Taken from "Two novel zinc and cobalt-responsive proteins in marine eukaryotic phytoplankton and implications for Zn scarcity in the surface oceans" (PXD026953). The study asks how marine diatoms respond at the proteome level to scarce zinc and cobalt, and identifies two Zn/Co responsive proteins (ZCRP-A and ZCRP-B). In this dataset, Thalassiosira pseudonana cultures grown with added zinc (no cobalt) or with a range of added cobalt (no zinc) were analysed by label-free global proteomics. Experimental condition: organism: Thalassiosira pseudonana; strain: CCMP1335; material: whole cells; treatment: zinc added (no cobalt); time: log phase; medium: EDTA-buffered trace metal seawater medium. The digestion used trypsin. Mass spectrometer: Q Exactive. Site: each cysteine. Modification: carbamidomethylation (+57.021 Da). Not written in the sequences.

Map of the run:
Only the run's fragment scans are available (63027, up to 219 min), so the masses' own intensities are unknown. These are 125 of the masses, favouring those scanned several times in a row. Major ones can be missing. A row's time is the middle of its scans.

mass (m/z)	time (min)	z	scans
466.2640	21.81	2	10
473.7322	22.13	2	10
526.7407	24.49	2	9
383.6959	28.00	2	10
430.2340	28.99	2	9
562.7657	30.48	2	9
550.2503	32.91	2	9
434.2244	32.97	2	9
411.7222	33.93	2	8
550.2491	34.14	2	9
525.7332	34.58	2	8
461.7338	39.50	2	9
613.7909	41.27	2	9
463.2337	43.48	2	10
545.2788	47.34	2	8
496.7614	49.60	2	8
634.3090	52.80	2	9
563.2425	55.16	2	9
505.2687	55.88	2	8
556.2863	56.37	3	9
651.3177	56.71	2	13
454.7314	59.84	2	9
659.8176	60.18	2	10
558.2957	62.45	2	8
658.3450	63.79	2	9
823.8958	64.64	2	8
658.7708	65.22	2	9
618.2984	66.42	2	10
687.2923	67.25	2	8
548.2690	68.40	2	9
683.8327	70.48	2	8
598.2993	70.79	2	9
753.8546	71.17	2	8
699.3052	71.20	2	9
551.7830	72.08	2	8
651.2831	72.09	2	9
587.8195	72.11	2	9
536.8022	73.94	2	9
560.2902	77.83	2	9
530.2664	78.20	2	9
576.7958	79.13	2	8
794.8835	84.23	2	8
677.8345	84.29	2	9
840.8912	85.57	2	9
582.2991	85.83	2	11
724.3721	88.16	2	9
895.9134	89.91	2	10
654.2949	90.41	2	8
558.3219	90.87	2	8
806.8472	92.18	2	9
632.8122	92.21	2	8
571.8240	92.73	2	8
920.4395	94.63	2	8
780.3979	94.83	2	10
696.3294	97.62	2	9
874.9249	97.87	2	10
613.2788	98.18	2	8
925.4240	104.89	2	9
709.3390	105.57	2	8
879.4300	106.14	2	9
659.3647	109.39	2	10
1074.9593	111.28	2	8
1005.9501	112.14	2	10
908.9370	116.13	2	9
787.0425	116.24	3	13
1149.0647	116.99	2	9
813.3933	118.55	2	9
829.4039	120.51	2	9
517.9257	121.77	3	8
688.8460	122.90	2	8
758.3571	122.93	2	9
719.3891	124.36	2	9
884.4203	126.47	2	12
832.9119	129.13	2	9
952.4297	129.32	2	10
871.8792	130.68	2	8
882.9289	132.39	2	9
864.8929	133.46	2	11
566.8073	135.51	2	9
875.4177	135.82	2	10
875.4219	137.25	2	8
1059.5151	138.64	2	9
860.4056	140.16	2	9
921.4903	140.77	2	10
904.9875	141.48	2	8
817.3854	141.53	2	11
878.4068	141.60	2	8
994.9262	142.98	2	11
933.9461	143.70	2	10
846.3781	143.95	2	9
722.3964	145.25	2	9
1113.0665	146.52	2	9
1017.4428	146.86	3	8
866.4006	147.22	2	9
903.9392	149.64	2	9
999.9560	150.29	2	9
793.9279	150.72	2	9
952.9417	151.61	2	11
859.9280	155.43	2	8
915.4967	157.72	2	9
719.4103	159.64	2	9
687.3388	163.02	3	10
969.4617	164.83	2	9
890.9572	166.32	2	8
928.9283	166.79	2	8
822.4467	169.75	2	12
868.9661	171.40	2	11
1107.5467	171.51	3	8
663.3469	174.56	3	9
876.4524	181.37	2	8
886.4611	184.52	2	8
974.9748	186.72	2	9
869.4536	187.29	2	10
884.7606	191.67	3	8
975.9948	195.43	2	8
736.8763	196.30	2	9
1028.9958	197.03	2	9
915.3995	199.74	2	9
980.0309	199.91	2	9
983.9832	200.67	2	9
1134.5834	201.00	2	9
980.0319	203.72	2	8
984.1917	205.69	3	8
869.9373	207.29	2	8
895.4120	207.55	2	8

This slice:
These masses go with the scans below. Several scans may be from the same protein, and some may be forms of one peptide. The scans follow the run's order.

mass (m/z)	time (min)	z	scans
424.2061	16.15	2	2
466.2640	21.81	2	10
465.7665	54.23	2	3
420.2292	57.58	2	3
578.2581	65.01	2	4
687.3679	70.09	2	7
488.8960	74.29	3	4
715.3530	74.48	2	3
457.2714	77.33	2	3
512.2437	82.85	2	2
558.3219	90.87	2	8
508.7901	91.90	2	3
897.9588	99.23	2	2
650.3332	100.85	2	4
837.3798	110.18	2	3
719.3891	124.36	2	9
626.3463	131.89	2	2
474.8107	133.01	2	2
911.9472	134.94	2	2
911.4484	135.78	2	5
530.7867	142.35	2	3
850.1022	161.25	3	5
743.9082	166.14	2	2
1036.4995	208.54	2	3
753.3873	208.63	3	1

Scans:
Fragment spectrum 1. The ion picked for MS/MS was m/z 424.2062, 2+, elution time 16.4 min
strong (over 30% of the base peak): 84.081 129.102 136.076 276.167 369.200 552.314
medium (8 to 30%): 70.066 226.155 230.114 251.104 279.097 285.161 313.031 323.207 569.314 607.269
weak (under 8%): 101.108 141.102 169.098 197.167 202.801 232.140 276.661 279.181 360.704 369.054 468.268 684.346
Assignment: YDTVHGR
ID confidence: high
Source protein: Glyceraldehyde-3-phosphate dehydrogenase (gapC3, B8C247, Thalassiosira pseudonana)
Assigned peaks:
- 136.076: Imm-Y
- 232.140: y2
- 251.104: a2
- 279.097: b2
- 285.161: y5^2+
- 369.200: y3
- 468.268: y4
- 569.314: y5
- 684.346: y6

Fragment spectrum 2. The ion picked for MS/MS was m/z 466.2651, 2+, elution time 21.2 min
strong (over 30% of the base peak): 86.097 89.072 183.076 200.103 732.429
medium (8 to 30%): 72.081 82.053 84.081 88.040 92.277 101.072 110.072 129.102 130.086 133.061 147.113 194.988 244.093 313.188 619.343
Assignment: AQLAQTTAK
ID confidence: fairly high
Source protein: Uncharacterized protein (THAPSDRAFT_2705, B8BV44, Thalassiosira pseudonana)
Assigned peaks:
- 84.081: Imm-K-NH3
- 86.097: Imm-L/I
- 101.072: Imm-Q
- 129.102: y1-H2O
- 130.086: y1-NH3
- 147.113: y1
- 183.076: b2-NH3
- 200.103: b2
- 313.188: b3
- 619.343: y6
- 732.429: y7

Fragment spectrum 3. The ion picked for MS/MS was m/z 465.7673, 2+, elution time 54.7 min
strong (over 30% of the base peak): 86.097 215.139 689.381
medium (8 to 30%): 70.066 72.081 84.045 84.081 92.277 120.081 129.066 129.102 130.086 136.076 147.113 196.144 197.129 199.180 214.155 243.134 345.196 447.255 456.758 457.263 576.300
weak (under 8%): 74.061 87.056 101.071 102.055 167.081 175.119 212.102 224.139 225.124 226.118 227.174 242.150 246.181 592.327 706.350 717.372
Assignment: QILEGGSVK
ID confidence: high
Source protein: ATP synthase subunit alpha, chloroplastic (atpA, A0T0P4, Thalassiosira pseudonana)
Assigned peaks:
- 72.081: Imm-V
- 84.045: Imm-E-H2O
- 84.081: Imm-K-NH3
- 86.097: Imm-L/I
- 101.071: a1
- 102.055: Imm-E
- 129.102: y1-H2O
- 130.086: y1-NH3
- 147.113: y1
- 199.180: internal IL-CO
- 214.155: a2
- 215.139: internal LE-CO
- 224.139: b2-H2O
- 225.124: b2-NH3
- 227.174: internal IL
- 242.150: b2
- 243.134: internal LE
- 246.181: y2
- 345.196: y7^2+
- 447.255: y5
- 456.758: precursor-H2O^2+
- 576.300: y6
- 689.381: y7

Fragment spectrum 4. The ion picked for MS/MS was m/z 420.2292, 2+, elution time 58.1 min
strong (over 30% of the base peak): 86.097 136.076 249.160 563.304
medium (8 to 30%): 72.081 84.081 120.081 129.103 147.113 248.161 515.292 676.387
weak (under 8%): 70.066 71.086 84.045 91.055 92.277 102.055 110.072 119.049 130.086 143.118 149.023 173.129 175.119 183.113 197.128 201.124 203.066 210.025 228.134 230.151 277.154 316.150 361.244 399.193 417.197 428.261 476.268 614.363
Assignment: YISDLTK
ID confidence: high
Source protein: Ornithine cyclodeaminase (THAPSDRAFT_260953, B8BQZ0, Thalassiosira pseudonana)
Assigned peaks:
- 84.081: Imm-K-NH3
- 86.097: Imm-L/I
- 129.103: y1-H2O
- 130.086: y1-NH3
- 136.076: Imm-Y
- 147.113: y1
- 173.129: internal IS-CO
- 183.113: internal IS-H2O
- 201.124: internal IS
- 203.066: internal SD
- 230.151: y2-H2O
- 248.161: y2
- 249.160: a2
- 277.154: b2
- 316.150: internal ISD
- 361.244: y3
- 417.197: internal SDLT
- 476.268: y4
- 563.304: y5
- 676.387: y6

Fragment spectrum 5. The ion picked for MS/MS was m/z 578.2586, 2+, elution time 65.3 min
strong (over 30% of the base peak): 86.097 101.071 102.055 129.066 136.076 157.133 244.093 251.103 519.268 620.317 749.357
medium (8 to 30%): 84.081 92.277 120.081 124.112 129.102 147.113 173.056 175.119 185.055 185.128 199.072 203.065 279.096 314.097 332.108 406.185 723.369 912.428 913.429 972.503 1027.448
Assignment: GADYETICAR
ID confidence: high
Source protein: Glyceraldehyde-3-phosphate dehydrogenase (gapC3, B8C247, Thalassiosira pseudonana)
Assigned peaks:
- 86.097: Imm-L/I
- 101.071: a2
- 102.055: Imm-E
- 129.066: b2
- 136.076: Imm-Y
- 175.119: y1
- 244.093: b3
- 251.103: internal DY-CO
- 279.096: internal DY
- 406.185: y3
- 519.268: y4
- 620.317: y5
- 749.357: y6
- 912.428: y7
- 913.429: y7 M+1
- 1027.448: y8

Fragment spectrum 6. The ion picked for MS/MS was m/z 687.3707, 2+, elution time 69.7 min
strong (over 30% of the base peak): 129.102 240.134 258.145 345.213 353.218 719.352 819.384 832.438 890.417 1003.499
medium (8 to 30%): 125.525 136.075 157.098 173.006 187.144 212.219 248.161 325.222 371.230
Assignment: GVTIIASGSDQPTK
ID confidence: fairly high
Source protein: Ornithine cyclodeaminase (THAPSDRAFT_260953, B8BQZ0, Thalassiosira pseudonana)
Assigned peaks:
- 129.102: a2
- 157.098: b2
- 240.134: b3-H2O
- 248.161: y2
- 258.145: b3
- 345.213: y3
- 353.218: b4-H2O
- 371.230: b4
- 819.384: y8
- 890.417: y9
- 1003.499: y10

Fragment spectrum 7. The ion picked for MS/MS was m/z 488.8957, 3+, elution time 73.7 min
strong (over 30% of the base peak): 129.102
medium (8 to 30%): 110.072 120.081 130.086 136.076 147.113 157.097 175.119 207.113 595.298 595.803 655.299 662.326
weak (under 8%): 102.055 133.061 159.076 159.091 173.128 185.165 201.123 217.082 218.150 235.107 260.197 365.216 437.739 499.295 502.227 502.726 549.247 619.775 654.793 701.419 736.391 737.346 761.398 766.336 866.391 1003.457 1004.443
Assignment: GVAYAHEGADEFAK
ID confidence: high
Source protein: Ornithine cyclodeaminase (THAPSDRAFT_260953, B8BQZ0, Thalassiosira pseudonana)
Assigned peaks:
- 102.055: Imm-E
- 110.072: Imm-H
- 120.081: Imm-F
- 129.102: a2
- 130.086: y1-NH3
- 136.076: Imm-Y
- 147.113: y1
- 157.097: b2
- 201.123: y2-NH3
- 207.113: internal AY-CO
- 218.150: y2
- 235.107: internal AY
- 365.216: y3
- 502.227: y9^2+
- 654.793: y12^2+
- 662.326: y6-H2O
- 737.346: y7
- 866.391: y8
- 1003.457: y9

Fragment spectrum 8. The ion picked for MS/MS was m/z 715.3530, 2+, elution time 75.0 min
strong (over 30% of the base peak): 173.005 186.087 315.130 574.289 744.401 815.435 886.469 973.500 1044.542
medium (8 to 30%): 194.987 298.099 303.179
Assignment: ANEAASAAGLAAEGAR
ID confidence: high
Source protein: Uncharacterized protein (THAPSDRAFT_2705, B8BV44, Thalassiosira pseudonana)
Assigned peaks:
- 186.087: b2
- 298.099: b3-NH3
- 303.179: y3
- 315.130: b3
- 574.289: y6
- 744.401: y8
- 815.435: y9
- 886.469: y10
- 973.500: y11
- 1044.542: y12

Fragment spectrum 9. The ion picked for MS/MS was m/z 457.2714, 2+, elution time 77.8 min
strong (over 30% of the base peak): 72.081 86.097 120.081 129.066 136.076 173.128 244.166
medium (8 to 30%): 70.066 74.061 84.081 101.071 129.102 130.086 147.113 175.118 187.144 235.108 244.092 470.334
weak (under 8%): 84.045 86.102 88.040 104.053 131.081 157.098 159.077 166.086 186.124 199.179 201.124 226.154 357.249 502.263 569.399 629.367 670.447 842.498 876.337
Assignment: AGDTVLLPK
ID confidence: high
Source protein: Uncharacterized protein (THAPSDRAFT_29506, B8C9U7, Thalassiosira pseudonana)
Assigned peaks:
- 70.066: Imm-P
- 72.081: Imm-V
- 74.061: Imm-T
- 84.081: Imm-K-NH3
- 86.097: Imm-L/I
- 88.040: Imm-D
- 101.071: a2
- 129.066: b2
- 129.102: y1-H2O
- 130.086: y1-NH3
- 147.113: y1
- 173.128: internal TV-CO
- 201.124: internal TV
- 226.154: y2-H2O
- 244.092: b3
- 244.166: y2
- 357.249: y3
- 470.334: y4
- 569.399: y5
- 670.447: y6
- 842.498: y8

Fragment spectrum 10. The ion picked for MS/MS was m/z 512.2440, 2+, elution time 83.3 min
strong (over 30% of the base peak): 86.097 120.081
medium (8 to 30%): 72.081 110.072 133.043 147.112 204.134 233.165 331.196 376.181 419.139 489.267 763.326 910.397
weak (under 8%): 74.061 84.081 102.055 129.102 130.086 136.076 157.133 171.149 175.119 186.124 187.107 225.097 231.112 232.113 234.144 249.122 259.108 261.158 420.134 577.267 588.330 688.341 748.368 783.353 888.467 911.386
Assignment: IFGEMDPSK
ID confidence: high
Source protein: Glyceraldehyde-3-phosphate dehydrogenase (gapC3, B8C247, Thalassiosira pseudonana)
Assigned peaks:
- 84.081: Imm-K-NH3
- 86.097: Imm-L/I
- 102.055: Imm-E
- 120.081: Imm-F
- 129.102: y1-H2O
- 130.086: y1-NH3
- 147.112: y1
- 233.165: a2
- 234.144: y2
- 261.158: b2
- 331.196: y3
- 577.267: y5
- 763.326: y7
- 910.397: y8

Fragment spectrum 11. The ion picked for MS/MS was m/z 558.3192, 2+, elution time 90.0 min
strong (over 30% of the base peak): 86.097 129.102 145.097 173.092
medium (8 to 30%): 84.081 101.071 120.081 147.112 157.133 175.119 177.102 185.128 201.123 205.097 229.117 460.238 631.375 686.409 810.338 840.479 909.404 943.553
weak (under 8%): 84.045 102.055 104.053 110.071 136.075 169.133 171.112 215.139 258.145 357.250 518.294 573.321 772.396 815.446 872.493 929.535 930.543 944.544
Assignment: TASGILLPTDK
ID confidence: high
Source protein: Uncharacterized protein (THAPSDRAFT_29506, B8C9U7, Thalassiosira pseudonana)
Assigned peaks:
- 84.081: Imm-K-NH3
- 86.097: Imm-L/I
- 129.102: y1-H2O
- 145.097: a2
- 147.112: y1
- 171.112: internal GI
- 173.092: b2
- 258.145: internal SGI
- 460.238: y4
- 573.321: y5
- 686.409: y6
- 943.553: y9

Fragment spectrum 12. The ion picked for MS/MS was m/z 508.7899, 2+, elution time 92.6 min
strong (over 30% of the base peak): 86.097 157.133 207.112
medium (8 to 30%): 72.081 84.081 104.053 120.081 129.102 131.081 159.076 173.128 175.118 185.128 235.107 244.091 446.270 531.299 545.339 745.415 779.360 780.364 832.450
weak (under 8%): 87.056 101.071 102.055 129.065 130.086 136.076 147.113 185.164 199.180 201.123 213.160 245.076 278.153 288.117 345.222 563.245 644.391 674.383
Assignment: ALSAEVASLR
ID confidence: high
Source protein: Uncharacterized protein (THAPSDRAFT_2705, B8BV44, Thalassiosira pseudonana)
Assigned peaks:
- 72.081: Imm-V
- 86.097: Imm-L/I
- 102.055: Imm-E
- 131.081: internal SA-CO
- 157.133: a2
- 159.076: internal SA
- 173.128: internal LS-CO
- 175.118: y1
- 185.128: b2
- 201.123: internal LS
- 288.117: internal SAE
- 446.270: y4
- 545.339: y5
- 674.383: y6
- 745.415: y7
- 832.450: y8

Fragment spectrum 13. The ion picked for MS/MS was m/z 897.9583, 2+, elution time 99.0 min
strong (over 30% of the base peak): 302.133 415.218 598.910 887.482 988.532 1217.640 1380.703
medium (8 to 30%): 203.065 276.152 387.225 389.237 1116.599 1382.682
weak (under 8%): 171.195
Assignment: SDVIYTQTPGGSTVLEK
ID confidence: high
Source protein: Ornithine cyclodeaminase (THAPSDRAFT_260953, B8BQZ0, Thalassiosira pseudonana)
Assigned peaks:
- 203.065: b2
- 276.152: y2
- 302.133: b3
- 387.225: a4
- 389.237: y3
- 415.218: b4
- 887.482: y9
- 988.532: y10
- 1116.599: y11
- 1217.640: y12
- 1380.703: y13

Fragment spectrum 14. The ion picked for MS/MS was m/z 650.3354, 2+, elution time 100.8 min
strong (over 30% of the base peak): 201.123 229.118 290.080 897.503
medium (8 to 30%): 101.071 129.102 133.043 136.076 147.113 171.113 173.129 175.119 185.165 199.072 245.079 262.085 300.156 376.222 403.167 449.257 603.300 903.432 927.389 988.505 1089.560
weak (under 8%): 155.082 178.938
Assignment: CEIPPDVLAASK
ID confidence: medium
Source protein: Ornithine cyclodeaminase (THAPSDRAFT_260953, B8BQZ0, Thalassiosira pseudonana), if the peptide is right
Assigned peaks:
- 129.102: y1-H2O
- 133.043: a1
- 147.113: y1
- 262.085: a2
- 290.080: b2
- 376.222: y4
- 403.167: b3
- 449.257: y9^2+
- 897.503: y9

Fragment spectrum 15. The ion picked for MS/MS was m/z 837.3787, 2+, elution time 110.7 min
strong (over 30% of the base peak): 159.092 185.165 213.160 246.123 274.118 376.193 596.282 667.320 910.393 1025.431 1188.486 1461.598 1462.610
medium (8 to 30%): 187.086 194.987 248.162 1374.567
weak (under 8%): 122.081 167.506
Assignment: LVSWYDNEAGYSNR
ID confidence: high
Source protein: Glyceraldehyde-3-phosphate dehydrogenase (gapC3, B8C247, Thalassiosira pseudonana)
Assigned peaks:
- 159.092: Imm-W
- 185.165: a2
- 213.160: b2
- 246.123: internal SW-CO
- 274.118: internal SW
- 376.193: y3
- 596.282: y5
- 667.320: y6
- 910.393: y8
- 1025.431: y9
- 1188.486: y10
- 1374.567: y11
- 1461.598: y12
- 1462.610: y12 M+1

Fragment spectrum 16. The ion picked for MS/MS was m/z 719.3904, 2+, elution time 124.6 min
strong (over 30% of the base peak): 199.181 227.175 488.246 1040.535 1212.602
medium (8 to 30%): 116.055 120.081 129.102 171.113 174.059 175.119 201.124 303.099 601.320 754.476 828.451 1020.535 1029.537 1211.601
Assignment: ILGNPDNLIPTDR
ID confidence: high
Source protein: Uncharacterized protein (THAPSDRAFT_23960, B8C827, Thalassiosira pseudonana)
Assigned peaks:
- 171.113: internal LG
- 175.119: y1
- 199.181: a2
- 227.175: b2
- 488.246: y4
- 828.451: y7
- 1040.535: y9
- 1211.601: y11
- 1212.602: y11 M+1

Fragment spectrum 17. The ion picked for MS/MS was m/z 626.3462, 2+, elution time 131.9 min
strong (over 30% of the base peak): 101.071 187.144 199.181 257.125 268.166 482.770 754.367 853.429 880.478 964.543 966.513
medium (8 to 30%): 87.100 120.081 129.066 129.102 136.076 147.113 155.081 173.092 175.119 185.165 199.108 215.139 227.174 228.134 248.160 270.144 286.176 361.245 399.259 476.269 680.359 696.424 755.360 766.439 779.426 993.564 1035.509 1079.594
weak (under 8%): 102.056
Assignment: ATLIVYDDLTK
ID confidence: high
Source protein: ATP synthase subunit alpha, chloroplastic (atpA, A0T0P4, Thalassiosira pseudonana)
Assigned peaks:
- 129.102: y1-H2O
- 136.076: Imm-Y
- 147.113: y1
- 155.081: b2-H2O
- 173.092: b2
- 248.160: y2
- 268.166: b3-H2O
- 286.176: b3
- 361.245: y3
- 399.259: b4
- 476.269: y4
- 754.367: y6
- 853.429: y7
- 966.513: y8
- 1079.594: y9

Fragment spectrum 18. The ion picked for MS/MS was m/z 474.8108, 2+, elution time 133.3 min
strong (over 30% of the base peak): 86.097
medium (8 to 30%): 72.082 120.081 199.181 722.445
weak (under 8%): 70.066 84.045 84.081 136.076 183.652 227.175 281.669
Assignment: LLYTLVVK
ID confidence: low
Source protein: RL38, ribosomal protein 38 60S large ribosomal subunit (RL38, B8BTA6, Thalassiosira pseudonana), if the peptide is right
Assigned peaks:
- 72.082: Imm-V
- 84.081: Imm-K-NH3
- 86.097: Imm-L/I
- 136.076: Imm-Y
- 199.181: a2
- 227.175: b2
- 722.445: y6

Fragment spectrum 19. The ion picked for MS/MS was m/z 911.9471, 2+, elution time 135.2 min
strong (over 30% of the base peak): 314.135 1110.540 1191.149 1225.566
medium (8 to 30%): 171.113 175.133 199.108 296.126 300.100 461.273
Assignment: GLPTDIDFSSAQENLSK at M+1
ID confidence: fairly high
Source protein: Uncharacterized protein (THAPSDRAFT_2705, B8BV44, Thalassiosira pseudonana)
Assigned peaks:
- 171.113: b2
- 199.108: internal PT
- 296.126: internal PTD-H2O
- 314.135: internal PTD
- 461.273: y4
- 1110.540: y10
- 1225.566: y11

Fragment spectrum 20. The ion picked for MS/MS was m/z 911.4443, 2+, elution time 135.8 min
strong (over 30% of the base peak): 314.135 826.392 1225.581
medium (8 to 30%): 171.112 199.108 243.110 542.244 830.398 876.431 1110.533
Assignment: GLPTDIDFSSAQENLSK
ID confidence: fairly high
Source protein: Uncharacterized protein (THAPSDRAFT_2705, B8BV44, Thalassiosira pseudonana)
Assigned peaks:
- 171.112: b2
- 199.108: internal PT
- 314.135: internal PTD
- 542.244: internal PTDID
- 826.392: y15^2+
- 876.431: y8
- 1110.533: y10
- 1225.581: y11

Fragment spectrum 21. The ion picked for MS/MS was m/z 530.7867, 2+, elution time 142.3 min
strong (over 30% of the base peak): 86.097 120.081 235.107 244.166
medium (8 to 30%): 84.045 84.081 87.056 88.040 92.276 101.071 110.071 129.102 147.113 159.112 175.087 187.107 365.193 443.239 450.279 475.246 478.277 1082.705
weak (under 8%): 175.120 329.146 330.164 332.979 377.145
Assignment: no confident match

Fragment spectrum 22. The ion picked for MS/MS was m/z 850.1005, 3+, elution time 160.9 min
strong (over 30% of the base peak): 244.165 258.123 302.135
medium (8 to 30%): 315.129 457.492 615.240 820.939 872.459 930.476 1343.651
Assignment: SDVIYTQTPGGSTVLEKDWLNPK
ID confidence: low
Source protein: Ornithine cyclodeaminase (THAPSDRAFT_260953, B8BQZ0, Thalassiosira pseudonana), if the peptide is right
Assigned peaks:
- 244.165: y2
- 302.135: b3
- 820.939: y15^2+

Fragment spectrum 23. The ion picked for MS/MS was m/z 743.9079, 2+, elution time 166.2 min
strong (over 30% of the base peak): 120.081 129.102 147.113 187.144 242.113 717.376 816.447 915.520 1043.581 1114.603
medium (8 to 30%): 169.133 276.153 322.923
Assignment: ASTIAQVVNVLDEK
ID confidence: high
Source protein: ATP synthase subunit alpha, chloroplastic (atpA, A0T0P4, Thalassiosira pseudonana)
Assigned peaks:
- 129.102: y1-H2O
- 147.113: y1
- 242.113: b3-H2O
- 276.153: y2
- 717.376: y6
- 816.447: y7
- 915.520: y8
- 1043.581: y9
- 1114.603: y10

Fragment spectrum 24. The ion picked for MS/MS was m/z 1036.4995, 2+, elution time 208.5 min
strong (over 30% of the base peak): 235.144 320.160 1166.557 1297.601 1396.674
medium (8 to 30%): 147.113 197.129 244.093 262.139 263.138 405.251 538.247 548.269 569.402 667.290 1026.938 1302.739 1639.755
Assignment: VYGLDQVMSGELLEFEDK
ID confidence: high
Source protein: ATP synthase subunit alpha, chloroplastic (atpA, A0T0P4, Thalassiosira pseudonana)
Assigned peaks:
- 147.113: y1
- 235.144: a2
- 244.093: internal DQ
- 262.139: y2
- 263.138: b2
- 320.160: b3
- 538.247: y4
- 548.269: b5
- 667.290: y5
- 1166.557: y10
- 1297.601: y11
- 1396.674: y12
- 1639.755: y14

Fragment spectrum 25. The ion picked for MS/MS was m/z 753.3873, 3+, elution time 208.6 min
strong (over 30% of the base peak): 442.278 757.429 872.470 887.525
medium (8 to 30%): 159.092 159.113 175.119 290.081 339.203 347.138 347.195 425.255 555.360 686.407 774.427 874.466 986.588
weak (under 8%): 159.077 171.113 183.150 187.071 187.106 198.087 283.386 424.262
Assignment: SVCEPLQTGITSIDAMIPIGR
ID confidence: fairly high
Source protein: ATP synthase subunit alpha, chloroplastic (atpA, A0T0P4, Thalassiosira pseudonana)
Assigned peaks:
- 159.077: internal TG
- 159.113: a2
- 171.113: internal GI
- 175.119: y1
- 187.071: internal DA
- 187.106: b2
- 290.081: internal CE
- 339.203: internal PLQ
- 347.138: b3
- 425.255: y4-NH3
- 442.278: y4
- 555.360: y5
- 686.407: y6
- 757.429: y7
- 872.470: y8

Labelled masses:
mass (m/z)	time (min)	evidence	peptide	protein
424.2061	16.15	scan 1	YDTVHGR	gapC3
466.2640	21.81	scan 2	AQLAQTTAK	Uncharacterized protein (B8BV44)
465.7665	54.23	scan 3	QILEGGSVK	atpA
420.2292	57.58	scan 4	YISDLTK	Ornithine cyclodeaminase (B8BQZ0)
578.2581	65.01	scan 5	GADYETICAR	gapC3
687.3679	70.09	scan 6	GVTIIASGSDQPTK	Ornithine cyclodeaminase (B8BQZ0)
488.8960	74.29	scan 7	GVAYAHEGADEFAK	Ornithine cyclodeaminase (B8BQZ0)
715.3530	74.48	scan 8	ANEAASAAGLAAEGAR	Uncharacterized protein (B8BV44)
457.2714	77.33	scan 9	AGDTVLLPK	Uncharacterized protein (B8C9U7)
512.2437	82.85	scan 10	IFGEMDPSK	gapC3
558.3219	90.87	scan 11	TASGILLPTDK	Uncharacterized protein (B8C9U7)
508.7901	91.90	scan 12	ALSAEVASLR	Uncharacterized protein (B8BV44)
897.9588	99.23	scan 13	SDVIYTQTPGGSTVLEK	Ornithine cyclodeaminase (B8BQZ0)
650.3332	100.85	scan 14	CEIPPDVLAASK (uncertain)	Ornithine cyclodeaminase (B8BQZ0), if the peptide is right
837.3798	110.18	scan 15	LVSWYDNEAGYSNR	gapC3
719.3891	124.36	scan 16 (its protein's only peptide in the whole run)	ILGNPDNLIPTDR	Uncharacterized protein (B8C827) (rests on one peptide)
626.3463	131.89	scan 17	ATLIVYDDLTK	atpA
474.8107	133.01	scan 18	LLYTLVVK (uncertain)	RL38, if the peptide is right
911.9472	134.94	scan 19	GLPTDIDFSSAQENLSK at M+1	Uncharacterized protein (B8BV44)
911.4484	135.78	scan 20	GLPTDIDFSSAQENLSK	Uncharacterized protein (B8BV44)
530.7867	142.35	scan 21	no label	-
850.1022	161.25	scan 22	SDVIYTQTPGGSTVLEKDWLNPK (uncertain)	Ornithine cyclodeaminase (B8BQZ0), if the peptide is right
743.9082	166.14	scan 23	ASTIAQVVNVLDEK	atpA
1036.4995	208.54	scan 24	VYGLDQVMSGELLEFEDK	atpA
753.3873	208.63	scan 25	SVCEPLQTGITSIDAMIPIGR	atpA

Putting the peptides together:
- Scans 1, 5, 10 and 15: 4 peptides of Glyceraldehyde-3-phosphate dehydrogenase (gapC3, B8C247, Thalassiosira pseudonana). These scans cover residues 48-54, 77-85, 253-262 and 311-324 of its 336 residues.
- Scans 2, 8, 12, 19 and 20: 4 peptides of Uncharacterized protein (THAPSDRAFT_2705, B8BV44, Thalassiosira pseudonana). These scans cover residues 156-172, 254-269 and 312-330 of its 683 residues.
- Scans 3, 17, 23, 24 and 25: 5 peptides of ATP synthase subunit alpha, chloroplastic (atpA, A0T0P4, Thalassiosira pseudonana). These scans cover residues 42-59, 82-90, 142-162, 203-216 and 256-266 of its 503 residues.
- Scans 4, 6, 7 and 13: 4 peptides of Ornithine cyclodeaminase (THAPSDRAFT_260953, B8BQZ0, Thalassiosira pseudonana). These scans cover residues 198-211, 234-250, 257-270 and 283-289 of its 357 residues. Scans 14 and 22 may belong here too.
- Scans 9 and 11: 2 peptides of Uncharacterized protein (THAPSDRAFT_29506, B8C9U7, Thalassiosira pseudonana). These scans cover residues 31-41 and 71-79 of its 105 residues.